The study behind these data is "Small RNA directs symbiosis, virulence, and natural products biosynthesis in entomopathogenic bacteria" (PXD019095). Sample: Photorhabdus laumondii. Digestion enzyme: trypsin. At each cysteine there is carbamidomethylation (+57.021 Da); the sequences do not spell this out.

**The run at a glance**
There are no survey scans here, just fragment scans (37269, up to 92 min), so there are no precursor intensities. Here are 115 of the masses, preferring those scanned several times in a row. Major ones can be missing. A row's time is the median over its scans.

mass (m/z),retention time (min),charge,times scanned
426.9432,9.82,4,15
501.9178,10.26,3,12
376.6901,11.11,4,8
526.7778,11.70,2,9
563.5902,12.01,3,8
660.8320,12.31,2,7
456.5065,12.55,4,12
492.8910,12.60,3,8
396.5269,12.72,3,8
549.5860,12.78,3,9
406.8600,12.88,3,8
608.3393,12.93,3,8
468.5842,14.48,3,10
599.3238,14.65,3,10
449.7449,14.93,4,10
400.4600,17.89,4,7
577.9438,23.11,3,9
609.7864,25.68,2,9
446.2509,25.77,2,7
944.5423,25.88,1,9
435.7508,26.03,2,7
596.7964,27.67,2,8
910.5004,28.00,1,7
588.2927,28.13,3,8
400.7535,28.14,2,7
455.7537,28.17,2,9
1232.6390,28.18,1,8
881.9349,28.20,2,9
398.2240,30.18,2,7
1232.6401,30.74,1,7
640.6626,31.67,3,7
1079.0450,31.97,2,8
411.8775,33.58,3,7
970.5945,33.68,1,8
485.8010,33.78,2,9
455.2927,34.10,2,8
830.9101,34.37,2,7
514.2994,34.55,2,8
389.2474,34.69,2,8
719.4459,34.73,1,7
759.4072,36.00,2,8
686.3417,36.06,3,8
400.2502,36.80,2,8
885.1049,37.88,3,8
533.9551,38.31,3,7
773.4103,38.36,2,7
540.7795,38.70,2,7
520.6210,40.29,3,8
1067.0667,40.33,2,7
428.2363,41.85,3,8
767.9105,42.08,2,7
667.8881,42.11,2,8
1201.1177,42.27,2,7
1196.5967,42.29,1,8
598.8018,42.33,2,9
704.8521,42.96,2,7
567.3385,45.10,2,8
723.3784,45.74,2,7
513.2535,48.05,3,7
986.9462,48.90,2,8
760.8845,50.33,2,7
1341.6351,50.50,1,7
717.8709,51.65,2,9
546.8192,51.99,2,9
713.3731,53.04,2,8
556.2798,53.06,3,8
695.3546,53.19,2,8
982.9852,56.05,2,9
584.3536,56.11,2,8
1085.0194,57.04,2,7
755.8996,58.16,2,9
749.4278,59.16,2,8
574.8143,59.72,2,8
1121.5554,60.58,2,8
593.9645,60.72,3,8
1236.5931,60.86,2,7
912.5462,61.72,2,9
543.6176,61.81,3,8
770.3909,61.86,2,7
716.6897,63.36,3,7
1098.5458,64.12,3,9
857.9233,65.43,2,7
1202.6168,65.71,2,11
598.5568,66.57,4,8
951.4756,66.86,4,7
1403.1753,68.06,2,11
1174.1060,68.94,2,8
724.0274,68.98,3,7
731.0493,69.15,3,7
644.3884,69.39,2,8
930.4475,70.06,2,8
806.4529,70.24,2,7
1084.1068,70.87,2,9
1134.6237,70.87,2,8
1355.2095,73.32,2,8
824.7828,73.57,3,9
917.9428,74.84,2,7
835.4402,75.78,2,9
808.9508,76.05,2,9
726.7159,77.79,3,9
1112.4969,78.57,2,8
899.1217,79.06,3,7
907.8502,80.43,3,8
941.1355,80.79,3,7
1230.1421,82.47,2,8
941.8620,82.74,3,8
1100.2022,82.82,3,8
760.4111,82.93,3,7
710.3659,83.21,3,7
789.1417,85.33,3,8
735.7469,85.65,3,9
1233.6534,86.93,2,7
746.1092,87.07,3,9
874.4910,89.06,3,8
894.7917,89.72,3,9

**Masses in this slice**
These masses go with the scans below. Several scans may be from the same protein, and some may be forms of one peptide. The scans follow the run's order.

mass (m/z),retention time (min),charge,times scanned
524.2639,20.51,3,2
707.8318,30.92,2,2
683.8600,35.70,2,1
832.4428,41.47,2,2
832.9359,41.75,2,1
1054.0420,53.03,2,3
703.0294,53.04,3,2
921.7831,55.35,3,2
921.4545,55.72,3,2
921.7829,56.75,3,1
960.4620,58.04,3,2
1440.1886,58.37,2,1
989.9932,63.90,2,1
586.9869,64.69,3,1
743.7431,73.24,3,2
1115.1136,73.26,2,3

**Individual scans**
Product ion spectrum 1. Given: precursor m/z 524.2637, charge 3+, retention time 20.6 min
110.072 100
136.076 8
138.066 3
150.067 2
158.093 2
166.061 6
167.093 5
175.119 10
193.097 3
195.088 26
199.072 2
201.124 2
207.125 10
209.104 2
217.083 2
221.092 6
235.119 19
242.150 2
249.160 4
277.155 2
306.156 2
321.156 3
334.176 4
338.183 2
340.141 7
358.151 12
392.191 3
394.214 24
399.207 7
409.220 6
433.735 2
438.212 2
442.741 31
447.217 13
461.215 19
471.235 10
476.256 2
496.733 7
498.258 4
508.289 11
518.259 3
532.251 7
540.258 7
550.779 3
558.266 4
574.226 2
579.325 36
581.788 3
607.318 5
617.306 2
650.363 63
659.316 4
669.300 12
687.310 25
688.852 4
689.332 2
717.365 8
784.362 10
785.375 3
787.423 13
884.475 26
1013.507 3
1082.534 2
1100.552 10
Peak identities: 175.119 -> y1, 338.183 -> y2, 409.220 -> y3, 508.289 -> y4, 579.325 -> y5, 650.363 -> y6, 787.423 -> y7, 394.214 -> y7²⁺, 884.475 -> y8, 442.741 -> y8²⁺, 1100.552 -> y10, 550.779 -> y10²⁺, 607.318 -> y11²⁺, 688.852 -> y12²⁺, 717.365 -> y13²⁺, 195.088 -> b2, 358.151 -> b3, 471.235 -> b4, 558.266 -> b5, 687.310 -> b6, 784.362 -> b7, 461.215 -> b8²⁺, 496.733 -> b9²⁺, 532.251 -> b10²⁺, 581.788 -> b11²⁺, 617.306 -> b12²⁺, 158.093 -> y1-NH3, 321.156 -> y2-NH3, 392.191 -> y3-NH3, 498.258 -> y9-H2O²⁺, 1082.534 -> y10-H2O, 340.141 -> b3-H2O, 540.258 -> b5-H2O, 669.300 -> b6-H2O, 167.093 -> a2, 659.316 -> a6, 518.259 -> parent-H2O³⁺, 193.097 -> int GY-CO, 199.072 -> int SE-H2O, 201.124 -> int IS, 207.125 -> int PH-CO, 209.104 -> int HA, 217.083 -> int SE, 221.092 -> int GY, 235.119 -> int PH, 242.150 -> int AAV, 249.160 -> int YI-CO, 277.155 -> int YI, 306.156 -> int PHA, 334.176 -> int GYI, 476.256 -> int PHAAV, 110.072 -> immonium H, 136.076 -> immonium Y, 785.375 -> b7 13C
Ranking:
- HGYISEPHAAVAYR, 99%
From: Threonine synthase (thrC, A0A6L9JS78)

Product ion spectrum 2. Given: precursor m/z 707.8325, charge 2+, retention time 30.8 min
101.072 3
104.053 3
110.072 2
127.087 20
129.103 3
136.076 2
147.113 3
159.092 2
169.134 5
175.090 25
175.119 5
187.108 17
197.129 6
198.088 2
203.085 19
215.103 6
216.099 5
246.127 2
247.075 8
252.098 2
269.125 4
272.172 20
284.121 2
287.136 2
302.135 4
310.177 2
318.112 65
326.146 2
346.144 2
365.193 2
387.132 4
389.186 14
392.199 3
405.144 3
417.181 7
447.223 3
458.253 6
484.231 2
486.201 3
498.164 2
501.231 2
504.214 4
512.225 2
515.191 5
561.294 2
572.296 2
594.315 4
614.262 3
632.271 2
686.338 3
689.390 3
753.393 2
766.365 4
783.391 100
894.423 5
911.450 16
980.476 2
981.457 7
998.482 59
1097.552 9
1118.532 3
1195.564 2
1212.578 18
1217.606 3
Peak identities: 175.119 -> y1, 272.172 -> y2, 458.253 -> y3, 572.296 -> y4, 686.338 -> y5, 783.391 -> y6, 392.199 -> y6²⁺, 911.450 -> y7, 998.482 -> y8, 1097.552 -> y9, 1212.578 -> y10, 203.085 -> b2, 318.112 -> b3, 417.181 -> b4, 504.214 -> b5, 632.271 -> b6, 766.365 -> y6-NH3, 894.423 -> y7-NH3, 980.476 -> y8-H2O, 981.457 -> y8-NH3, 486.201 -> b5-H2O, 614.262 -> b6-H2O, 175.090 -> a2, 389.186 -> a4, 187.108 -> int VS, 198.088 -> int SQ-H2O, 215.103 -> int DV, 216.099 -> int SQ, 247.075 -> int MD, 284.121 -> int DVS-H2O, 302.135 -> int DVS, 326.146 -> int PNN, 346.144 -> int MDV, 512.225 -> int PNNW, 101.072 -> immonium Q, 104.053 -> immonium M, 159.092 -> immonium W
Ranking:
- AMDVSQPNNWPR, 99%
From: Threonine synthase (thrC, A0A6L9JS78)

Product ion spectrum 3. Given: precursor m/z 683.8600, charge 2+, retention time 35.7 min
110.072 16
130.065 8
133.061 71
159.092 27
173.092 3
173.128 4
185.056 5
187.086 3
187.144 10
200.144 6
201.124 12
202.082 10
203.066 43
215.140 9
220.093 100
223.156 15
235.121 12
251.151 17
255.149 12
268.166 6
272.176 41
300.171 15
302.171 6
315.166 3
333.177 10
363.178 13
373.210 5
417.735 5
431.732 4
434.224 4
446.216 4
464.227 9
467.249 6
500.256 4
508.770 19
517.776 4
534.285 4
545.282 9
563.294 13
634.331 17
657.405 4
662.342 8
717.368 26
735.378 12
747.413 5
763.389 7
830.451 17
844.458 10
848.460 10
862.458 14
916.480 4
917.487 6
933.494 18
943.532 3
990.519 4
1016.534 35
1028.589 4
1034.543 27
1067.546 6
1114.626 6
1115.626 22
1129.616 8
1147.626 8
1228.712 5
Peak identities: 133.061 -> y1, 220.093 -> y2, 333.177 -> y3, 434.224 -> y4, 1067.546 -> y10, 300.171 -> b2, 534.285 -> b4, 662.342 -> b5, 763.389 -> b6, 862.458 -> b7, 431.732 -> b7²⁺, 933.494 -> b8, 467.249 -> b8²⁺, 1034.543 -> b9, 517.776 -> b9²⁺, 1147.626 -> b10, 202.082 -> y2-H2O, 203.066 -> y2-NH3, 315.166 -> y3-H2O, 1016.534 -> b9-H2O, 508.770 -> b9-H2O²⁺, 1129.616 -> b10-H2O, 272.176 -> a2, 173.092 -> int AT, 173.128 -> int TV-CO, 187.144 -> int TL-CO, 201.124 -> int TV, 215.140 -> int TL, 235.121 -> int PH, 302.171 -> int TLS, 363.178 -> int PHQ, 373.210 -> int TVAT, 464.227 -> int PHQT, 563.294 -> int PHQTV, 634.331 -> int PHQTVA, 110.072 -> immonium H, 159.092 -> immonium W
Ranking:
- WLPHQTVATLSN, 99%
From: Threonine synthase (thrC, A0A6L9JS78)

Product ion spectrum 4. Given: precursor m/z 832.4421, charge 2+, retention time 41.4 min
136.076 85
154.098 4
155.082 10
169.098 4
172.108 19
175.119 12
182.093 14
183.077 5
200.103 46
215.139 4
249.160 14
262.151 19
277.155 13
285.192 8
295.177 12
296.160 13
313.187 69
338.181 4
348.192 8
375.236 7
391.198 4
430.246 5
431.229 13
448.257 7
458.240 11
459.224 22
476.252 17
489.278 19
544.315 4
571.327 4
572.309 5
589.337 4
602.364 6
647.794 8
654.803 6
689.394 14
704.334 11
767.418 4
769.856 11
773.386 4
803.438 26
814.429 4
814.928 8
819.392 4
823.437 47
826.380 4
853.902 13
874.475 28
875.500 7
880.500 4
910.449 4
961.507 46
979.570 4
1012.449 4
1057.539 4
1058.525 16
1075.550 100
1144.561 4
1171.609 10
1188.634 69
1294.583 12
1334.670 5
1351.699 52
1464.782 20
Peak identities: 175.119 -> y1, 262.151 -> y2, 375.236 -> y3, 489.278 -> y4, 602.364 -> y5, 689.394 -> y6, 803.438 -> y7, 874.475 -> y8, 961.507 -> y9, 1075.550 -> y10, 1188.634 -> y11, 1351.699 -> y12, 1464.782 -> y13, 200.103 -> b2, 313.187 -> b3, 476.252 -> b4, 589.337 -> b5, 1057.539 -> y10-H2O, 1058.525 -> y10-NH3, 1171.609 -> y11-NH3, 1334.670 -> y12-NH3, 182.093 -> b2-H2O, 183.077 -> b2-NH3, 295.177 -> b3-H2O, 296.160 -> b3-NH3, 458.240 -> b4-H2O, 459.224 -> b4-NH3, 571.327 -> b5-H2O, 572.309 -> b5-NH3, 773.386 -> b7-NH3, 172.108 -> a2, 285.192 -> a3, 448.257 -> a4, 823.437 -> parent-H2O²⁺, 249.160 -> int LY-CO, 277.155 -> int LY, 348.192 -> int ALY, 391.198 -> int YLN, 136.076 -> immonium Y
Ranking:
- QALYLNSANSINISR, 99%
From: Threonine synthase (thrC, A0A6L9JS78)

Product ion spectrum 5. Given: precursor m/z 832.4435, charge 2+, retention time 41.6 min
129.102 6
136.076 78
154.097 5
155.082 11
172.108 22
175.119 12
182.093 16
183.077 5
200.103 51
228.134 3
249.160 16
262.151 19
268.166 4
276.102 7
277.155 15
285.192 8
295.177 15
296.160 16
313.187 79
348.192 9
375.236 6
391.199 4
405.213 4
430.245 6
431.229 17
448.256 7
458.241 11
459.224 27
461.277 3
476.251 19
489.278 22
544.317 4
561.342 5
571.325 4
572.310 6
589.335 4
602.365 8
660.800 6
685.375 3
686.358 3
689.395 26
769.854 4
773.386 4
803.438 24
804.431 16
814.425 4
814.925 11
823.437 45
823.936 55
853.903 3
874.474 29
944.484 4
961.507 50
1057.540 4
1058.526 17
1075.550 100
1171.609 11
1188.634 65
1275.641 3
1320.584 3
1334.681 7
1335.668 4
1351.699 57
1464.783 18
The same precursor as scan 4 and at about the same time. Recurring here: that scan's y6, y7, y8, y9, y10, y11, y12 and y13.
Peak identities: 175.119 -> y1, 262.151 -> y2, 375.236 -> y3, 489.278 -> y4, 602.365 -> y5, 689.395 -> y6, 803.438 -> y7, 874.474 -> y8, 961.507 -> y9, 1075.550 -> y10, 1188.634 -> y11, 1351.699 -> y12, 1464.783 -> y13, 200.103 -> b2, 313.187 -> b3, 476.251 -> b4, 589.335 -> b5, 944.484 -> y9-NH3, 1057.540 -> y10-H2O, 1058.526 -> y10-NH3, 1171.609 -> y11-NH3, 1334.681 -> y12-NH3, 182.093 -> b2-H2O, 183.077 -> b2-NH3, 295.177 -> b3-H2O, 296.160 -> b3-NH3, 458.241 -> b4-H2O, 459.224 -> b4-NH3, 571.325 -> b5-H2O, 572.310 -> b5-NH3, 686.358 -> b6-NH3, 773.386 -> b7-NH3, 172.108 -> a2, 285.192 -> a3, 448.256 -> a4, 561.342 -> a5, 823.437 -> parent-H2O²⁺, 823.936 -> parent-NH3²⁺, 228.134 -> int LN, 249.160 -> int LY-CO, 277.155 -> int LY, 348.192 -> int ALY, 391.199 -> int YLN, 461.277 -> int ALYL, 136.076 -> immonium Y, 804.431 -> y7 13C, 1335.668 -> y12-NH3 13C
Ranking:
- QALYLNSANSINISR, 99%
From: Threonine synthase (thrC, A0A6L9JS78)

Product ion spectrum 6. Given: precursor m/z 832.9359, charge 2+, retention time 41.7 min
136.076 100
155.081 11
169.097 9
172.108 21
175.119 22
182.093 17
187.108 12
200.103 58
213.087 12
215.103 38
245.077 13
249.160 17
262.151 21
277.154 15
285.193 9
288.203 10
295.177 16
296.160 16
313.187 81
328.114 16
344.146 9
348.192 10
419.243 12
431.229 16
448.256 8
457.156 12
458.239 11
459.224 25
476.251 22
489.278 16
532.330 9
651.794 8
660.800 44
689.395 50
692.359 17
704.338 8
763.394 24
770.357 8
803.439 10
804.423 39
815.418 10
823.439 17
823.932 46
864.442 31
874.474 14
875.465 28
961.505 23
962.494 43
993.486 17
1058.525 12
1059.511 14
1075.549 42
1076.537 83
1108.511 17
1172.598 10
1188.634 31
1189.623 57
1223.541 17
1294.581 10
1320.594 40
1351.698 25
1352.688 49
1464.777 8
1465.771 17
Relative to scan 5, the neutral mass is about 0.98 Da heavier. The peaks in common include scan 5's b2, b3, b4, y1, y2, y4 and y6. Moved by the same mass: that scan's y7 to 804.423, y8 to 875.465, y9 to 962.494, y10 to 1076.537, y11 to 1189.623.
Peak identities: 175.119 -> y1, 262.151 -> y2, 489.278 -> y4, 689.395 -> y6, 804.423 -> y7, 875.465 -> y8, 962.494 -> y9, 1076.537 -> y10, 1189.623 -> y11, 1352.688 -> y12, 1465.771 -> y13, 200.103 -> b2, 313.187 -> b3, 476.251 -> b4, 1058.525 -> y10-H2O, 1059.511 -> y10-NH3, 1172.598 -> y11-NH3, 182.093 -> b2-H2O, 295.177 -> b3-H2O, 296.160 -> b3-NH3, 458.239 -> b4-H2O, 459.224 -> b4-NH3, 172.108 -> a2, 285.193 -> a3, 448.256 -> a4, 823.932 -> parent-H2O²⁺, 249.160 -> int LY-CO, 277.154 -> int LY, 348.192 -> int ALY, 136.076 -> immonium Y
Ranking:
- QALYLNSAN(deam)SINISR, 95%
From: Threonine synthase (thrC, A0A6L9JS78)

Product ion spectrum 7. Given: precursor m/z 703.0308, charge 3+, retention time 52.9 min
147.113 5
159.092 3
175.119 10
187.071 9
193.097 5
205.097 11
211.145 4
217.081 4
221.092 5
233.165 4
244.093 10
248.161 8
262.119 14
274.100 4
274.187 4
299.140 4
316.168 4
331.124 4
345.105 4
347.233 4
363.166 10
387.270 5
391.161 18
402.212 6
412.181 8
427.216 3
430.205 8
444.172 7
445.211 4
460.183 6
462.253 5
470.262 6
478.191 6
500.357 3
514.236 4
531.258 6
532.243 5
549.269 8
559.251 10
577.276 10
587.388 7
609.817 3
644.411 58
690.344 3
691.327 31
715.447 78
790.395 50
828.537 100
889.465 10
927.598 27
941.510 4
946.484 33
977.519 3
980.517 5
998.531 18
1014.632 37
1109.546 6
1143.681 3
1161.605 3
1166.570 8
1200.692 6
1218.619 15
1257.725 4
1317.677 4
Peak identities: 147.113 -> y1, 248.161 -> y2, 347.233 -> y3, 462.253 -> y4, 577.276 -> y5, 691.327 -> y6, 790.395 -> y7, 889.465 -> y8, 946.484 -> y9, 1109.546 -> y10, 1166.570 -> y11, 402.212 -> b3, 941.510 -> b8, 998.531 -> b9, 1161.605 -> b10, 1218.619 -> b11, 609.817 -> b11²⁺, 1317.677 -> b12, 193.097 -> b3-NH3²⁺, 980.517 -> b9-H2O, 345.105 -> int NDD, 427.216 -> int PLSE, 444.172 -> int VNDD, 159.092 -> immonium W
Ranking:
- KSWPLSELGYGVVNDDVTK, 99%
From: Threonine synthase (thrC, A0A6L9JS78)
Likely interfering peptide: FGGESVLAGSIIVR (2+), giving 175.119 -> y1, 205.097 -> b2, 262.119 -> b3, 274.187 -> y2, 387.270 -> y3, 391.161 -> b4, 478.191 -> b5, 500.357 -> y4, 587.388 -> y5, 644.411 -> y6, 690.344 -> b7, 715.447 -> y7, 828.537 -> y8, 927.598 -> y9, 1014.632 -> y10, 1143.681 -> y11, 1200.692 -> y12, 1257.725 -> y13

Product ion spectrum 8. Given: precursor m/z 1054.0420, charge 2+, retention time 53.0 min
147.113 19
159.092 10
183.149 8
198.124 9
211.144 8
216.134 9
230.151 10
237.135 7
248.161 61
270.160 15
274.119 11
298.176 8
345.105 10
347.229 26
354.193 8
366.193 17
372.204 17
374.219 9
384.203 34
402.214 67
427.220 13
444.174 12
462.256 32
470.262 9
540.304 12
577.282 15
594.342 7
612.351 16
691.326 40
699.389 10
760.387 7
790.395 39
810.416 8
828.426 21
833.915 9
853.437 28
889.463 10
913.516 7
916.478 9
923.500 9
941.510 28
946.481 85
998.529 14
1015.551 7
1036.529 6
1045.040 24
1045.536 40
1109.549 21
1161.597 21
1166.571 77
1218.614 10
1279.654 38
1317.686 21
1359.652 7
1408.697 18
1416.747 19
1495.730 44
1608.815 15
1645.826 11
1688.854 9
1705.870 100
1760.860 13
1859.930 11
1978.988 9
Same neutral mass as scan 7, in a different charge state and at about the same time. Recurring here: scan 7's y4, y5, y6, y7, y8, y9, y10 and y11.
Peak identities: 147.113 -> y1, 248.161 -> y2, 347.229 -> y3, 462.256 -> y4, 577.282 -> y5, 691.326 -> y6, 790.395 -> y7, 889.463 -> y8, 946.481 -> y9, 1109.549 -> y10, 1166.571 -> y11, 1279.654 -> y12, 1408.697 -> y13, 1495.730 -> y14, 1608.815 -> y15, 1705.870 -> y16, 853.437 -> y16²⁺, 1978.988 -> y18, 216.134 -> b2, 402.214 -> b3, 612.351 -> b5, 699.389 -> b6, 828.426 -> b7, 941.510 -> b8, 998.529 -> b9, 1161.597 -> b10, 1218.614 -> b11, 1317.686 -> b12, 1416.747 -> b13, 1645.826 -> b15, 1760.860 -> b16, 1859.930 -> b17, 230.151 -> y2-H2O, 1688.854 -> y16-NH3, 198.124 -> b2-H2O, 384.203 -> b3-H2O, 594.342 -> b5-H2O, 810.416 -> b7-H2O, 923.500 -> b8-H2O, 374.219 -> a3, 913.516 -> a8, 1045.040 -> parent-H2O²⁺, 1045.536 -> parent-NH3²⁺, 183.149 -> int PL-CO, 211.144 -> int PL, 274.119 -> int SW, 298.176 -> int PLS, 345.105 -> int NDD, 427.220 -> int PLSE, 444.174 -> int VNDD, 540.304 -> int PLSEL, 159.092 -> immonium W
Ranking:
- KSWPLSELGYGVVNDDVTK, 99%
From: Threonine synthase (thrC, A0A6L9JS78)

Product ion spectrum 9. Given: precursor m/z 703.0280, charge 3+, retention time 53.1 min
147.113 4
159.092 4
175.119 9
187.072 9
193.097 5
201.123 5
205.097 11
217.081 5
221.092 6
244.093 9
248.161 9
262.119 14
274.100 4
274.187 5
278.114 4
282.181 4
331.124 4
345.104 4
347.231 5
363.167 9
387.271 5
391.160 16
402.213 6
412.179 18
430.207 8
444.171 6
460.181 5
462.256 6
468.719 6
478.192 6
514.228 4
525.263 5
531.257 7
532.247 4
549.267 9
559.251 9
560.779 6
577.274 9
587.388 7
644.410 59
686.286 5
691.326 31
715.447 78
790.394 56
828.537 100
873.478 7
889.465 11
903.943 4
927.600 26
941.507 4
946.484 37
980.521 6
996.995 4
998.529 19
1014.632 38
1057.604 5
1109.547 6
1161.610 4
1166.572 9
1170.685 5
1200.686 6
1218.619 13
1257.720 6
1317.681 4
The same neutral mass as scan 8, at another charge and at about the same time. Recurring here: scan 8's y3, y4, y6, y7, y8, y9, y10 and y11.
Peak identities: 147.113 -> y1, 248.161 -> y2, 347.231 -> y3, 462.256 -> y4, 691.326 -> y6, 790.394 -> y7, 889.465 -> y8, 946.484 -> y9, 1109.547 -> y10, 1166.572 -> y11, 402.213 -> b3, 941.507 -> b8, 998.529 -> b9, 1161.610 -> b10, 1218.619 -> b11, 1317.681 -> b12, 193.097 -> b3-NH3²⁺, 980.521 -> b9-H2O, 278.114 -> int GYG, 345.104 -> int NDD, 444.171 -> int VNDD, 159.092 -> immonium W
Ranking:
- KSWPLSELGYGVVNDDVTK, 99%
From: Threonine synthase (thrC, A0A6L9JS78)
Likely interfering peptide: FGGESVLAGSIIVR (2+), giving 175.119 -> y1, 205.097 -> b2, 262.119 -> b3, 274.187 -> y2, 387.271 -> y3, 391.160 -> b4, 478.192 -> b5, 587.388 -> y5, 644.410 -> y6, 715.447 -> y7, 828.537 -> y8, 927.600 -> y9, 1014.632 -> y10, 1200.686 -> y12, 1257.720 -> y13

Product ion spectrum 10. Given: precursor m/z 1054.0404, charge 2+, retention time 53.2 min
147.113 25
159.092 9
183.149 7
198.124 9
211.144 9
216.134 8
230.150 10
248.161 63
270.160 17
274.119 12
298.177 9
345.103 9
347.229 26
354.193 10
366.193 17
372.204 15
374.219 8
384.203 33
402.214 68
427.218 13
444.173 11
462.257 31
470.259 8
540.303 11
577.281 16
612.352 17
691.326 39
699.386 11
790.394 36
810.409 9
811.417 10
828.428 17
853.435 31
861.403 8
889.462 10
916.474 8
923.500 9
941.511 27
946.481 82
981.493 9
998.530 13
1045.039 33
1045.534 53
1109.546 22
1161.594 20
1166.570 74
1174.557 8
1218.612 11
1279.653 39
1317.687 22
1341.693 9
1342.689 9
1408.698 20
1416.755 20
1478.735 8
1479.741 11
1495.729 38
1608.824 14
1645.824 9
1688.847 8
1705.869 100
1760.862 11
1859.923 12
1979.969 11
The same precursor as scan 8 and at about the same time. Shared peaks include scan 8's y10, y11, y12, y13, y14, y15, y16 and y16²⁺.
Peak identities: 147.113 -> y1, 248.161 -> y2, 347.229 -> y3, 462.257 -> y4, 577.281 -> y5, 691.326 -> y6, 790.394 -> y7, 889.462 -> y8, 946.481 -> y9, 1109.546 -> y10, 1166.570 -> y11, 1279.653 -> y12, 1408.698 -> y13, 1495.729 -> y14, 1608.824 -> y15, 1705.869 -> y16, 853.435 -> y16²⁺, 216.134 -> b2, 402.214 -> b3, 612.352 -> b5, 699.386 -> b6, 828.428 -> b7, 941.511 -> b8, 998.530 -> b9, 1161.594 -> b10, 1218.612 -> b11, 1317.687 -> b12, 1416.755 -> b13, 1645.824 -> b15, 1760.862 -> b16, 1859.923 -> b17, 230.150 -> y2-H2O, 1688.847 -> y16-NH3, 198.124 -> b2-H2O, 384.203 -> b3-H2O, 810.409 -> b7-H2O, 923.500 -> b8-H2O, 374.219 -> a3, 1045.039 -> parent-H2O²⁺, 1045.534 -> parent-NH3²⁺, 183.149 -> int PL-CO, 211.144 -> int PL, 274.119 -> int SW, 298.177 -> int PLS, 345.103 -> int NDD, 427.218 -> int PLSE, 444.173 -> int VNDD, 540.303 -> int PLSEL, 159.092 -> immonium W
Ranking:
- KSWPLSELGYGVVNDDVTK, 99%
From: Threonine synthase (thrC, A0A6L9JS78)

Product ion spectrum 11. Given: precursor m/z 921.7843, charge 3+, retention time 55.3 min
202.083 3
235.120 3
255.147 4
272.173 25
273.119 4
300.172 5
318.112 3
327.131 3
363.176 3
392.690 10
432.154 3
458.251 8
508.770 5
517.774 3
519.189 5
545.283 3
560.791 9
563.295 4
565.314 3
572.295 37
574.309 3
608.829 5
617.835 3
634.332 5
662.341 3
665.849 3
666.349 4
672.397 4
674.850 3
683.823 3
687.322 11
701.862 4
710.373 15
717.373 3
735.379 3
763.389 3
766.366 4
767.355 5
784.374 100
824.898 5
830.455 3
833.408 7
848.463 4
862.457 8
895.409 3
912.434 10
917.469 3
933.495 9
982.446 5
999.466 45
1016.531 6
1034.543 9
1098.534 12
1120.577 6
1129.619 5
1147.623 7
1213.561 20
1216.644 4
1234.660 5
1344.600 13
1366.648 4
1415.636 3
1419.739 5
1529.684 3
Compared with scan 2, this peptide measures about 1348.68 Da heavier. The peaks in common include scan 2's y2, y3 and y4.
Peak identities: 272.173 -> y2, 458.251 -> y3, 572.295 -> y4, 687.322 -> y5, 784.374 -> y6, 392.690 -> y6²⁺, 912.434 -> y7, 999.466 -> y8, 1098.534 -> y9, 1213.561 -> y10, 1344.600 -> y11, 1415.636 -> y12, 1529.684 -> y13, 300.172 -> b2, 662.341 -> b5, 763.389 -> b6, 862.457 -> b7, 933.495 -> b8, 1034.543 -> b9, 517.774 -> b9²⁺, 1147.623 -> b10, 1234.660 -> b11, 617.835 -> b11²⁺, 674.850 -> b12²⁺, 1419.739 -> b13, 710.373 -> b13²⁺, 833.408 -> b15²⁺, 255.147 -> y2-NH3, 767.355 -> y6-NH3, 895.409 -> y7-NH3, 982.446 -> y8-NH3, 1016.531 -> b9-H2O, 508.770 -> b9-H2O²⁺, 1129.619 -> b10-H2O, 565.314 -> b10-H2O²⁺, 1216.644 -> b11-H2O, 608.829 -> b11-H2O²⁺, 665.849 -> b12-H2O²⁺, 701.862 -> b13-NH3²⁺, 824.898 -> b15-NH3²⁺, 202.083 -> int SN, 235.120 -> int PH, 273.119 -> int SNA, 318.112 -> int AMD, 327.131 -> int PN(deam)N, 363.176 -> int PHQ, 432.154 -> int NAMD, 563.295 -> int PHQTV, 634.332 -> int PHQTVA, 666.349 -> b12-H2O²⁺ 13C
Ranking:
- WLPHQTVATLSNAMDVSQPN(deam)NWPR, 80%
- WLPHQTVATLSNAMDVSQPNN(deam)WPR, 20%
Too few site-determining ions to place the modification firmly.
From: Threonine synthase (thrC, A0A6L9JS78)

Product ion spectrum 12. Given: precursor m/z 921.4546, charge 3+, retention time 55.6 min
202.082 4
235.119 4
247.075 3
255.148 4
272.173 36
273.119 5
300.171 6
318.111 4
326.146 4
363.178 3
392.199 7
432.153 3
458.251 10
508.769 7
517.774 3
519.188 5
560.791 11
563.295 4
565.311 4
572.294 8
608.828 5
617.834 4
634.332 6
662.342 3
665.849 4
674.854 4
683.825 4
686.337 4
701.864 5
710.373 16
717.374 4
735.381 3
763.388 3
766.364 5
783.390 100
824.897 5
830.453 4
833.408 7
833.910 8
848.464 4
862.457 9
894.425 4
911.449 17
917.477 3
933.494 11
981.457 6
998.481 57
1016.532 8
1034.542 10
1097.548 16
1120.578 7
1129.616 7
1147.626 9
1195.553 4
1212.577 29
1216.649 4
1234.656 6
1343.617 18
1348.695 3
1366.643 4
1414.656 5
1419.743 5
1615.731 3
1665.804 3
Against scan 2, the neutral mass is about 1347.69 Da heavier. Recurring here: scan 2's y4, y5, y6, y6²⁺, y7, y8, y9 and y10. Moved by the same mass: that scan's b3 to 1665.804 (b15 here).
Peak identities: 272.173 -> y2, 458.251 -> y3, 572.294 -> y4, 686.337 -> y5, 783.390 -> y6, 392.199 -> y6²⁺, 911.449 -> y7, 998.481 -> y8, 1097.548 -> y9, 1212.577 -> y10, 1343.617 -> y11, 1414.656 -> y12, 1615.731 -> y14, 300.171 -> b2, 662.342 -> b5, 763.388 -> b6, 862.457 -> b7, 933.494 -> b8, 1034.542 -> b9, 517.774 -> b9²⁺, 1147.626 -> b10, 1234.656 -> b11, 617.834 -> b11²⁺, 1348.695 -> b12, 674.854 -> b12²⁺, 1419.743 -> b13, 710.373 -> b13²⁺, 1665.804 -> b15, 833.408 -> b15²⁺, 255.148 -> y2-NH3, 766.364 -> y6-NH3, 894.425 -> y7-NH3, 981.457 -> y8-NH3, 1195.553 -> y10-NH3, 1016.532 -> b9-H2O, 508.769 -> b9-H2O²⁺, 1129.616 -> b10-H2O, 565.311 -> b10-H2O²⁺, 1216.649 -> b11-H2O, 608.828 -> b11-H2O²⁺, 665.849 -> b12-H2O²⁺, 701.864 -> b13-NH3²⁺, 824.897 -> b15-NH3²⁺, 202.082 -> int SN, 235.119 -> int PH, 247.075 -> int MD, 273.119 -> int SNA, 318.111 -> int AMD, 326.146 -> int PNN, 363.178 -> int PHQ, 432.153 -> int NAMD, 563.295 -> int PHQTV, 634.332 -> int PHQTVA, 833.910 -> b15²⁺ 13C
Ranking:
- WLPHQTVATLSNAMDVSQPNNWPR, 99%
From: Threonine synthase (thrC, A0A6L9JS78)

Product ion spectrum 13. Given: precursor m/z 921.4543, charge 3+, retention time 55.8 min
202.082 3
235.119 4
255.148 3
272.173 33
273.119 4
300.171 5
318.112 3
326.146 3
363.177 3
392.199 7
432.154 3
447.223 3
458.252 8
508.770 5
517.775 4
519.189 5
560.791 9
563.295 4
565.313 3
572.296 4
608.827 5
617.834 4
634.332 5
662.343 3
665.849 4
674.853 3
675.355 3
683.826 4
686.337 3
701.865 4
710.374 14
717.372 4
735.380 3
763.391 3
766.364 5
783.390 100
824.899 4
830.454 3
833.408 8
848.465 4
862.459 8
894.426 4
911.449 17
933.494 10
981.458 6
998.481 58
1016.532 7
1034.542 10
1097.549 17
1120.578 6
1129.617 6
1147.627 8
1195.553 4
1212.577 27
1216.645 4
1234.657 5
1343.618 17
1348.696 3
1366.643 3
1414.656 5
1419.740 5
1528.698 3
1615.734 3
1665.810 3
Same precursor as scan 12 and at about the same time. Shared peaks include scan 12's y6²⁺, y7, y8, y9, y10, y11, y12 and y14.
Peak identities: 272.173 -> y2, 458.252 -> y3, 572.296 -> y4, 686.337 -> y5, 783.390 -> y6, 392.199 -> y6²⁺, 911.449 -> y7, 998.481 -> y8, 1097.549 -> y9, 1212.577 -> y10, 1343.618 -> y11, 1414.656 -> y12, 1528.698 -> y13, 1615.734 -> y14, 300.171 -> b2, 662.343 -> b5, 763.391 -> b6, 862.459 -> b7, 933.494 -> b8, 1034.542 -> b9, 517.775 -> b9²⁺, 1147.627 -> b10, 1234.657 -> b11, 617.834 -> b11²⁺, 1348.696 -> b12, 674.853 -> b12²⁺, 1419.740 -> b13, 710.374 -> b13²⁺, 1665.810 -> b15, 833.408 -> b15²⁺, 255.148 -> y2-NH3, 766.364 -> y6-NH3, 894.426 -> y7-NH3, 981.458 -> y8-NH3, 1195.553 -> y10-NH3, 1016.532 -> b9-H2O, 508.770 -> b9-H2O²⁺, 1129.617 -> b10-H2O, 565.313 -> b10-H2O²⁺, 1216.645 -> b11-H2O, 608.827 -> b11-H2O²⁺, 665.849 -> b12-H2O²⁺, 701.865 -> b13-NH3²⁺, 824.899 -> b15-NH3²⁺, 202.082 -> int SN, 235.119 -> int PH, 273.119 -> int SNA, 318.112 -> int AMD, 326.146 -> int PNN, 363.177 -> int PHQ, 432.154 -> int NAMD, 563.295 -> int PHQTV, 634.332 -> int PHQTVA, 675.355 -> b12²⁺ 13C
Ranking:
- WLPHQTVATLSNAMDVSQPNNWPR, 99%
From: Threonine synthase (thrC, A0A6L9JS78)

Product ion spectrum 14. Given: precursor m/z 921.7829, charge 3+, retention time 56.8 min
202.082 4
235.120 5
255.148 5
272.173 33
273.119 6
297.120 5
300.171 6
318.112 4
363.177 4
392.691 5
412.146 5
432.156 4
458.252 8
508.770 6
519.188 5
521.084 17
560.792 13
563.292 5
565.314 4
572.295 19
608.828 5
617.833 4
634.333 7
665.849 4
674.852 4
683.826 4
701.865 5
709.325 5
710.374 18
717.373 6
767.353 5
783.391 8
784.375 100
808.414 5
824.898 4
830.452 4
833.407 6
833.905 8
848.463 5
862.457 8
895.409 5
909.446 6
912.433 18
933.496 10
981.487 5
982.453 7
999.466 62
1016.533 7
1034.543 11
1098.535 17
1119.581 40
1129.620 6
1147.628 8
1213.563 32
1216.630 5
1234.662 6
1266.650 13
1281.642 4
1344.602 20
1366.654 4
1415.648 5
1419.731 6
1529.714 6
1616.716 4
Against scan 12, this peptide measures about 0.98 Da heavier. Shared peaks include scan 12's b11²⁺, b12²⁺, b13, b13²⁺, b15²⁺, y2, y3 and y4. Moved by the same mass, divided by the ion's charge: scan 12's y6 to 784.375, y6²⁺ to 392.691, y7 to 912.433, y8 to 999.466, y9 to 1098.535.
Peak identities: 272.173 -> y2, 458.252 -> y3, 572.295 -> y4, 784.375 -> y6, 392.691 -> y6²⁺, 912.433 -> y7, 999.466 -> y8, 1098.535 -> y9, 1213.563 -> y10, 1344.602 -> y11, 1415.648 -> y12, 1616.716 -> y14, 300.171 -> b2, 862.457 -> b7, 933.496 -> b8, 1034.543 -> b9, 1147.628 -> b10, 1234.662 -> b11, 617.833 -> b11²⁺, 674.852 -> b12²⁺, 1419.731 -> b13, 710.374 -> b13²⁺, 833.407 -> b15²⁺, 255.148 -> y2-NH3, 767.353 -> y6-NH3, 895.409 -> y7-NH3, 1016.533 -> b9-H2O, 508.770 -> b9-H2O²⁺, 1129.620 -> b10-H2O, 565.314 -> b10-H2O²⁺, 608.828 -> b11-H2O²⁺, 665.849 -> b12-H2O²⁺, 701.865 -> b13-NH3²⁺, 824.898 -> b15-NH3²⁺, 202.082 -> int SN, 235.120 -> int PH, 273.119 -> int SNA, 318.112 -> int AMD, 363.177 -> int PHQ, 432.156 -> int NAMD, 563.292 -> int PHQTV, 634.333 -> int PHQTVA, 833.905 -> b15²⁺ 13C
Ranking:
- WLPHQTVATLSNAMDVSQPN(deam)NWPR, 90%
From: Threonine synthase (thrC, A0A6L9JS78)

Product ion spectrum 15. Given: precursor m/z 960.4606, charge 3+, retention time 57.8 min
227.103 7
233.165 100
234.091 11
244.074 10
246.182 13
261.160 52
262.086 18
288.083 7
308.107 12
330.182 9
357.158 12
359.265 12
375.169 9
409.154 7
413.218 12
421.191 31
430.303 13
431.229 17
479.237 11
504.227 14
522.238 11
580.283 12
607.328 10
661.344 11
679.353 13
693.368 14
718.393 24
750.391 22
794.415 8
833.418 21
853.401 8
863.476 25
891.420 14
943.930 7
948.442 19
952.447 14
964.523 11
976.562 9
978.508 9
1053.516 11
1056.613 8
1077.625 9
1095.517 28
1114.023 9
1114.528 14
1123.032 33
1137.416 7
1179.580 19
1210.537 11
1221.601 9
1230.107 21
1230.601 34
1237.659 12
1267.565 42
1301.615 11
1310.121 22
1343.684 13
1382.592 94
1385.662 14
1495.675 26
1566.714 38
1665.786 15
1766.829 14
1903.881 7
Peak identities: 246.182 -> y2, 359.265 -> y3, 430.303 -> y4, 718.393 -> y6, 833.418 -> y7, 948.442 -> y8, 1095.517 -> y9, 1210.537 -> y10, 1267.565 -> y11, 1382.592 -> y12, 1495.675 -> y13, 1566.714 -> y14, 1665.786 -> y15, 1766.829 -> y16, 1903.881 -> y17, 952.447 -> y17²⁺, 1123.032 -> y21²⁺, 1179.580 -> y22²⁺, 1230.107 -> y23²⁺, 1310.121 -> y24²⁺, 261.160 -> b2, 421.191 -> b3, 522.238 -> b4, 943.930 -> y17-NH3²⁺, 1114.023 -> y21-H2O²⁺, 1114.528 -> y21-NH3²⁺, 504.227 -> b4-H2O, 233.165 -> a2, 234.091 -> int CT-CO, 244.074 -> int CT-H2O, 262.086 -> int CT, 288.083 -> int DGD, 308.107 -> int FC, 357.158 -> int CTL-H2O, 375.169 -> int CTL, 409.154 -> int FCT, 1230.601 -> y23²⁺ 13C
Ranking:
- LFCTLGGNIHTVAIDGDFDDCQALVK, 99%
From: Threonine synthase (thrC, A0A6L9JS78)

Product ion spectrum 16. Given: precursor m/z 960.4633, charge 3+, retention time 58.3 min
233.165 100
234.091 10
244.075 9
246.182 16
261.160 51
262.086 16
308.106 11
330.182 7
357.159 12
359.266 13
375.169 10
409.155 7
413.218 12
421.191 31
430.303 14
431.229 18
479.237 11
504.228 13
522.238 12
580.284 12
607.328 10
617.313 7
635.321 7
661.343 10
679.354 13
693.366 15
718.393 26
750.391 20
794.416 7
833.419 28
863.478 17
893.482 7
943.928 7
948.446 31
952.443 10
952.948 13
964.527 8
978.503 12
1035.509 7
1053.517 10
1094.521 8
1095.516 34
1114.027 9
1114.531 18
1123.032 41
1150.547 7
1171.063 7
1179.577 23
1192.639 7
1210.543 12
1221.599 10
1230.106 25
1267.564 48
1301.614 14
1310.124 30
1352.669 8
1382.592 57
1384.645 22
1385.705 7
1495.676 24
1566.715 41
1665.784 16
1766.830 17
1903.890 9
Same precursor as scan 15. Recurring here: scan 15's y15, y16, y17, y17²⁺, y21²⁺, y22²⁺, y23²⁺ and y24²⁺.
Peak identities: 246.182 -> y2, 359.266 -> y3, 430.303 -> y4, 718.393 -> y6, 833.419 -> y7, 948.446 -> y8, 1095.516 -> y9, 1210.543 -> y10, 1267.564 -> y11, 1382.592 -> y12, 1495.676 -> y13, 1566.715 -> y14, 1665.784 -> y15, 1766.830 -> y16, 1903.890 -> y17, 952.443 -> y17²⁺, 1094.521 -> y20²⁺, 1123.032 -> y21²⁺, 1179.577 -> y22²⁺, 1230.106 -> y23²⁺, 1310.124 -> y24²⁺, 261.160 -> b2, 421.191 -> b3, 522.238 -> b4, 635.321 -> b5, 943.928 -> y17-NH3²⁺, 1114.027 -> y21-H2O²⁺, 1171.063 -> y22-NH3²⁺, 504.228 -> b4-H2O, 617.313 -> b5-H2O, 233.165 -> a2, 607.328 -> a5, 234.091 -> int CT-CO, 244.075 -> int CT-H2O, 262.086 -> int CT, 308.106 -> int FC, 357.159 -> int CTL-H2O, 375.169 -> int CTL, 409.155 -> int FCT, 952.948 -> y17²⁺ 13C, 1114.531 -> y21-H2O²⁺ 13C
Ranking:
- LFCTLGGNIHTVAIDGDFDDCQALVK, 99%
From: Threonine synthase (thrC, A0A6L9JS78)

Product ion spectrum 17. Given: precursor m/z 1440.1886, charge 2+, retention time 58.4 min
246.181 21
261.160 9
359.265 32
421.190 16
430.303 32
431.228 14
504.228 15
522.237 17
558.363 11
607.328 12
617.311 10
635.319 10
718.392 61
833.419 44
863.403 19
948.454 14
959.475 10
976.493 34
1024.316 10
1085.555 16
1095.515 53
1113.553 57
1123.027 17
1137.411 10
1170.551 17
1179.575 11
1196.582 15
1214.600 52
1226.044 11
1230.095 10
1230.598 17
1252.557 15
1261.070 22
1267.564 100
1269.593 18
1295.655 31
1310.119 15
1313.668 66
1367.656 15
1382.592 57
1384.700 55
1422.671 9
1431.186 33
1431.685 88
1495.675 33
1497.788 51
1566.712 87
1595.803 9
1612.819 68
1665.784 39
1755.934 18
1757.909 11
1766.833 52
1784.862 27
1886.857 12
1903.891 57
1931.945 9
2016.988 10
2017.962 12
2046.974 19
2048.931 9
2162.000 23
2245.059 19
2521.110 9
Same neutral mass as scan 15, at another charge. Recurring here: that scan's y14, y15, y16, y17, y21²⁺, y22²⁺, y23²⁺ and y24²⁺.
Peak identities: 246.181 -> y2, 359.265 -> y3, 430.303 -> y4, 558.363 -> y5, 718.392 -> y6, 833.419 -> y7, 948.454 -> y8, 1095.515 -> y9, 1267.564 -> y11, 1382.592 -> y12, 1495.675 -> y13, 1566.712 -> y14, 1665.784 -> y15, 1766.833 -> y16, 1903.891 -> y17, 2016.988 -> y18, 2245.059 -> y21, 1123.027 -> y21²⁺, 1179.575 -> y22²⁺, 1230.095 -> y23²⁺, 1310.119 -> y24²⁺, 261.160 -> b2, 421.190 -> b3, 522.237 -> b4, 635.319 -> b5, 863.403 -> b8, 976.493 -> b9, 1113.553 -> b10, 1214.600 -> b11, 1313.668 -> b12, 1384.700 -> b13, 1497.788 -> b14, 1612.819 -> b15, 1784.862 -> b17, 1931.945 -> b18, 2046.974 -> b19, 2162.000 -> b20, 2521.110 -> b23, 1261.070 -> b23²⁺, 1886.857 -> y17-NH3, 504.228 -> b4-H2O, 617.311 -> b5-H2O, 959.475 -> b9-NH3, 1196.582 -> b11-H2O, 1295.655 -> b12-H2O, 1595.803 -> b15-NH3, 1252.557 -> b23-NH3²⁺, 607.328 -> a5, 1085.555 -> a10, 1431.186 -> parent-H2O²⁺, 1431.685 -> parent-NH3²⁺, 1230.598 -> y23²⁺ 13C, 2017.962 -> y18 13C
Ranking:
- LFCTLGGNIHTVAIDGDFDDCQALVK, 99%
From: Threonine synthase (thrC, A0A6L9JS78)

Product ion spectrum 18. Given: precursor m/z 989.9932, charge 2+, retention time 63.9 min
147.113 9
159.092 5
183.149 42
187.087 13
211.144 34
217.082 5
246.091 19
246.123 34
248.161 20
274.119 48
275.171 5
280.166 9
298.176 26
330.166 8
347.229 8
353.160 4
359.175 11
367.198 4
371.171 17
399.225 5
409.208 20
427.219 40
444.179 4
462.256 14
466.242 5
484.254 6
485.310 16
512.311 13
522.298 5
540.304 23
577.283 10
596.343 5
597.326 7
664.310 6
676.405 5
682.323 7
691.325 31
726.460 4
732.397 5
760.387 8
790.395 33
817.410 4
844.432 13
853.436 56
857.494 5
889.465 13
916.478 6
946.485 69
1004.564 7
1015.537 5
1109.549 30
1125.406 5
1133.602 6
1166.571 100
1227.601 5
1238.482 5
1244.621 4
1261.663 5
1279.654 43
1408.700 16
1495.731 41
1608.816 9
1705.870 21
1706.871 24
Relative to scan 9, the neutral mass is about 128.09 Da lighter. Recurring here: scan 9's y3, y4, y6, y7, y8, y9, y10 and y11. Shifted by that mass: that scan's b3 to 274.119 (b2 here).
Peak identities: 147.113 -> y1, 248.161 -> y2, 347.229 -> y3, 462.256 -> y4, 577.283 -> y5, 691.325 -> y6, 790.395 -> y7, 889.465 -> y8, 946.485 -> y9, 1109.549 -> y10, 1166.571 -> y11, 1279.654 -> y12, 1408.700 -> y13, 1495.731 -> y14, 1608.816 -> y15, 1705.870 -> y16, 853.436 -> y16²⁺, 274.119 -> b2, 371.171 -> b3, 484.254 -> b4, 844.432 -> y16-H2O²⁺, 353.160 -> b3-H2O, 466.242 -> b4-H2O, 682.323 -> b6-H2O, 246.123 -> a2, 183.149 -> int PL-CO, 211.144 -> int PL, 217.082 -> int SE, 280.166 -> int PLS-H2O, 298.176 -> int PLS, 330.166 -> int LSE, 427.219 -> int PLSE, 444.179 -> int VNDD, 540.304 -> int PLSEL, 597.326 -> int PLSELG, 159.092 -> immonium W, 1706.871 -> y16 13C
Ranking:
- SWPLSELGYGVVNDDVTK, 99%
From: Threonine synthase (thrC, A0A6L9JS78)

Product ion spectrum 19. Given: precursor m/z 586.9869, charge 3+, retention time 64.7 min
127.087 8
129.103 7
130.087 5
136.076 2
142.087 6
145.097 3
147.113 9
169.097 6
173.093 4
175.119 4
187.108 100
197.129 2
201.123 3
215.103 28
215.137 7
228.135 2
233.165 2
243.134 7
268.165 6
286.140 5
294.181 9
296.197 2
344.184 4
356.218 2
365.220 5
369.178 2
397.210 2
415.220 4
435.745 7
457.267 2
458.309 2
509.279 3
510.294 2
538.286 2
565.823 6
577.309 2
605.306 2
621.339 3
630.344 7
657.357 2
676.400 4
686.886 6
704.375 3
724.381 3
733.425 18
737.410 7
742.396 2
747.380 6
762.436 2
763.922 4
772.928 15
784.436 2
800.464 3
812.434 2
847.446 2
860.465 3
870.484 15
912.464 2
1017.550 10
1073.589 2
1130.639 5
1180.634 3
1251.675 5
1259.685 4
Peak identities: 147.113 -> y1, 294.181 -> y2, 365.220 -> y3, 676.400 -> y6, 733.425 -> y7, 870.484 -> y8, 435.745 -> y8²⁺, 1017.550 -> y9, 509.279 -> y9²⁺, 1130.639 -> y10, 565.823 -> y10²⁺, 1259.685 -> y11, 630.344 -> y11²⁺, 686.886 -> y12²⁺, 737.410 -> y13²⁺, 772.928 -> y14²⁺, 215.103 -> b2, 286.140 -> b3, 742.396 -> b7, 129.103 -> y1-H2O, 130.087 -> y1-NH3, 621.339 -> y11-H2O²⁺, 763.922 -> y14-H2O²⁺, 369.178 -> b4-H2O, 187.108 -> a2, 145.097 -> int AT-CO, 173.093 -> int AT, 197.129 -> int TL-H2O, 215.137 -> int TL, 243.134 -> int LE, 344.184 -> int TLE, 356.218 -> int LEL, 415.220 -> int ATLE, 457.267 -> int TLEL
Ranking:
- DVATLELFHGPTLAFK, 99%
From: Threonine synthase (thrC, A0A6L9JS78)

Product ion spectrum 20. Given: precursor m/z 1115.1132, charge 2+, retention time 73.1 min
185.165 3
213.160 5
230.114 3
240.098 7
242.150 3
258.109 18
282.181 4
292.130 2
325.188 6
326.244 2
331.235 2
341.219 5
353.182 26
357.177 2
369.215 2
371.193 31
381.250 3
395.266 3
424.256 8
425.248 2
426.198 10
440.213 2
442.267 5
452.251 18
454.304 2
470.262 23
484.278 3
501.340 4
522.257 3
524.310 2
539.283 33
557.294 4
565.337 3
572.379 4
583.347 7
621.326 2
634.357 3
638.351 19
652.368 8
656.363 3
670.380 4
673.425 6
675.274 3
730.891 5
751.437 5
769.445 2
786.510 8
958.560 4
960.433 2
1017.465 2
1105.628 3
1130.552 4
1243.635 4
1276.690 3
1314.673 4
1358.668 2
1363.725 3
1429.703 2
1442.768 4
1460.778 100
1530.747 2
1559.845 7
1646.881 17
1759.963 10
Peak identities: 331.235 -> y3, 501.340 -> y5, 572.379 -> y6, 673.425 -> y7, 786.510 -> y8, 958.560 -> y10, 1105.628 -> y11, 1276.690 -> y13, 1363.725 -> y14, 1460.778 -> y15, 730.891 -> y15²⁺, 1559.845 -> y16, 1646.881 -> y17, 1759.963 -> y18, 258.109 -> b2, 371.193 -> b3, 470.262 -> b4, 583.347 -> b5, 670.380 -> b6, 769.445 -> b7, 1442.768 -> y15-H2O, 240.098 -> b2-H2O, 353.182 -> b3-H2O, 452.251 -> b4-H2O, 565.337 -> b5-H2O, 652.368 -> b6-H2O, 751.437 -> b7-H2O, 230.114 -> a2, 442.267 -> a4, 185.165 -> int LV-CO, 213.160 -> int LV, 242.150 -> int QL, 326.244 -> int LVI, 341.219 -> int QLV, 454.304 -> int QLVI
Ranking:
- EQLVISVPSGNFGDLTAGLLAK, 99%
From: Threonine synthase (thrC, A0A6L9JS78)

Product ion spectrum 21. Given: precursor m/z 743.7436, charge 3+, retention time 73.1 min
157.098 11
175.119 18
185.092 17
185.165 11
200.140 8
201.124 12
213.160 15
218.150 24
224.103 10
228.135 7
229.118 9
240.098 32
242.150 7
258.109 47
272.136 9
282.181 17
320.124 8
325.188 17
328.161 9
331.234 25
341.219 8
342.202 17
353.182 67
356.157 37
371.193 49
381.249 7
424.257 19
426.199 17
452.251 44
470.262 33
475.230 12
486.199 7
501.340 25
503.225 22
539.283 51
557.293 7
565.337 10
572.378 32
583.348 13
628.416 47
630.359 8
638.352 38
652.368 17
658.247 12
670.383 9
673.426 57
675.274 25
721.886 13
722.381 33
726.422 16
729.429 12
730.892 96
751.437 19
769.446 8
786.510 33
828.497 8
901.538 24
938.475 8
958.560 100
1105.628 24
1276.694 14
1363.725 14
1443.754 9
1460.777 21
The same neutral mass as scan 20, at another charge and at about the same time. The peaks in common include scan 20's y7, y8, y10, y11, y13, y14, y15 and y15²⁺.
Peak identities: 218.150 -> y2, 331.234 -> y3, 501.340 -> y5, 572.378 -> y6, 673.426 -> y7, 786.510 -> y8, 901.538 -> y9, 958.560 -> y10, 1105.628 -> y11, 1276.694 -> y13, 1363.725 -> y14, 1460.777 -> y15, 730.892 -> y15²⁺, 258.109 -> b2, 371.193 -> b3, 470.262 -> b4, 583.348 -> b5, 670.383 -> b6, 769.446 -> b7, 200.140 -> y2-H2O, 201.124 -> y2-NH3, 721.886 -> y15-H2O²⁺, 722.381 -> y15-NH3²⁺, 240.098 -> b2-H2O, 353.182 -> b3-H2O, 452.251 -> b4-H2O, 565.337 -> b5-H2O, 652.368 -> b6-H2O, 751.437 -> b7-H2O, 157.098 -> int PS-CO, 185.092 -> int PS, 185.165 -> int LV-CO, 213.160 -> int LV, 229.118 -> int DL, 242.150 -> int QL, 320.124 -> int FGD, 341.219 -> int QLV, 356.157 -> int PSGN, 503.225 -> int PSGNF
Ranking:
- EQLVISVPSGNFGDLTAGLLAK, 99%
From: Threonine synthase (thrC, A0A6L9JS78)

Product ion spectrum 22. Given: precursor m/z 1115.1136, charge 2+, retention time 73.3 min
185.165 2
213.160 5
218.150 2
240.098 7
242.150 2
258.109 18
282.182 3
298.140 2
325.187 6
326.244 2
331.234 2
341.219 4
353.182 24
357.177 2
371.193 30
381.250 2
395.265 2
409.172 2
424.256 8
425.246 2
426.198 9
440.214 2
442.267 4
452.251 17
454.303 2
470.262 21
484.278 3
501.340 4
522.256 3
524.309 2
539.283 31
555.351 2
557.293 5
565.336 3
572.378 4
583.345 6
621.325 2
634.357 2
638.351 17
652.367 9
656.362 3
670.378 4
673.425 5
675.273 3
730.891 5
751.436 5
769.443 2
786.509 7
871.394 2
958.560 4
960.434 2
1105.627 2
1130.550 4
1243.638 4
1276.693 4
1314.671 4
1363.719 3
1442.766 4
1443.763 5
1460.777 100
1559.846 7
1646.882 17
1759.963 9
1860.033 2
Same precursor as scan 20 and at about the same time. Shared peaks include scan 20's y11, y13, y14, y15, y15²⁺, y16, y17 and y18.
Peak identities: 218.150 -> y2, 331.234 -> y3, 501.340 -> y5, 572.378 -> y6, 673.425 -> y7, 786.509 -> y8, 958.560 -> y10, 1105.627 -> y11, 1276.693 -> y13, 1363.719 -> y14, 1460.777 -> y15, 730.891 -> y15²⁺, 1559.846 -> y16, 1646.882 -> y17, 1759.963 -> y18, 258.109 -> b2, 371.193 -> b3, 470.262 -> b4, 583.345 -> b5, 670.378 -> b6, 769.443 -> b7, 555.351 -> y6-NH3, 1442.766 -> y15-H2O, 240.098 -> b2-H2O, 353.182 -> b3-H2O, 452.251 -> b4-H2O, 565.336 -> b5-H2O, 652.367 -> b6-H2O, 751.436 -> b7-H2O, 442.267 -> a4, 185.165 -> int LV-CO, 213.160 -> int LV, 242.150 -> int QL, 326.244 -> int LVI, 341.219 -> int QLV, 454.303 -> int QLVI, 1443.763 -> y15-H2O 13C
Ranking:
- EQLVISVPSGNFGDLTAGLLAK, 99%
From: Threonine synthase (thrC, A0A6L9JS78)

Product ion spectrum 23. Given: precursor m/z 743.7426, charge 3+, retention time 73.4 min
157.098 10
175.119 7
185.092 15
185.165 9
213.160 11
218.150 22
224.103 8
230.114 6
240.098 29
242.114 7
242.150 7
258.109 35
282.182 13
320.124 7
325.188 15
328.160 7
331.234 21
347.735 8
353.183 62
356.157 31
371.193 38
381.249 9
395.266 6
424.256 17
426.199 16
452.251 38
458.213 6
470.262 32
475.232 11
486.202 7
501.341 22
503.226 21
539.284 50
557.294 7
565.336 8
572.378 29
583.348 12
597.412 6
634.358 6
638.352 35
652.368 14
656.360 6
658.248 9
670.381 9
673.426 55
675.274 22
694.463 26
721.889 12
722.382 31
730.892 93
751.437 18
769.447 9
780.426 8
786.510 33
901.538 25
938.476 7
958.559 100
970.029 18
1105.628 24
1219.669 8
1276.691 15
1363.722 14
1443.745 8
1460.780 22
Same precursor as scan 21 and at about the same time. The peaks in common include that scan's y8, y9, y10, y11, y13, y14, y15 and y15²⁺.
Peak identities: 218.150 -> y2, 331.234 -> y3, 501.341 -> y5, 572.378 -> y6, 673.426 -> y7, 786.510 -> y8, 901.538 -> y9, 958.559 -> y10, 1105.628 -> y11, 1219.669 -> y12, 1276.691 -> y13, 1363.722 -> y14, 1460.780 -> y15, 730.892 -> y15²⁺, 780.426 -> y16²⁺, 258.109 -> b2, 371.193 -> b3, 470.262 -> b4, 583.348 -> b5, 670.381 -> b6, 769.447 -> b7, 721.889 -> y15-H2O²⁺, 722.382 -> y15-NH3²⁺, 240.098 -> b2-H2O, 353.183 -> b3-H2O, 452.251 -> b4-H2O, 565.336 -> b5-H2O, 652.368 -> b6-H2O, 751.437 -> b7-H2O, 230.114 -> a2, 157.098 -> int PS-CO, 185.092 -> int PS, 185.165 -> int LV-CO, 213.160 -> int LV, 224.103 -> int PSG-H2O, 242.114 -> int PSG, 242.150 -> int QL, 320.124 -> int FGD, 356.157 -> int PSGN, 503.226 -> int PSGNF
Ranking:
- EQLVISVPSGNFGDLTAGLLAK, 99%
From: Threonine synthase (thrC, A0A6L9JS78)

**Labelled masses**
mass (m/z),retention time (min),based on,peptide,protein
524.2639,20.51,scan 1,HGYISEPHAAVAYR,thrC
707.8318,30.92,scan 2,AMDVSQPNNWPR,thrC
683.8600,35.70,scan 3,WLPHQTVATLSN,thrC
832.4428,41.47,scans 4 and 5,QALYLNSANSINISR,thrC
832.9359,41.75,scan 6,QALYLNSAN(deam)SINISR,thrC
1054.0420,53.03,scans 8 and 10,KSWPLSELGYGVVNDDVTK,thrC
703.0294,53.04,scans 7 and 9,KSWPLSELGYGVVNDDVTK,thrC
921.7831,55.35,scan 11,WLPHQTVATLSNAMDVSQPN(deam)NWPR (site uncertain),thrC
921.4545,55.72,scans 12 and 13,WLPHQTVATLSNAMDVSQPNNWPR,thrC
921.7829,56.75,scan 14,WLPHQTVATLSNAMDVSQPN(deam)NWPR,thrC
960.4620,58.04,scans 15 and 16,LFCTLGGNIHTVAIDGDFDDCQALVK,thrC
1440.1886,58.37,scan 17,LFCTLGGNIHTVAIDGDFDDCQALVK,thrC
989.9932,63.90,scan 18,SWPLSELGYGVVNDDVTK,thrC
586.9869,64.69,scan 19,DVATLELFHGPTLAFK,thrC
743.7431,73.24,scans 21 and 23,EQLVISVPSGNFGDLTAGLLAK,thrC
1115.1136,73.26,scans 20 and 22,EQLVISVPSGNFGDLTAGLLAK,thrC

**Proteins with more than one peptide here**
- Scans 1, 2, 3, 4, 5, 6, 7, 8, 9, 10, 11, 12, 13, 14, 15, 16, 17, 18, 19, 20, 21, 22 and 23: 10 peptides of Threonine synthase (thrC, A0A6L9JS78). These scans cover residues 92-107, 169-194, 204-218, 239-260, 288-311, 319-337 and 346-359 of its 432 residues.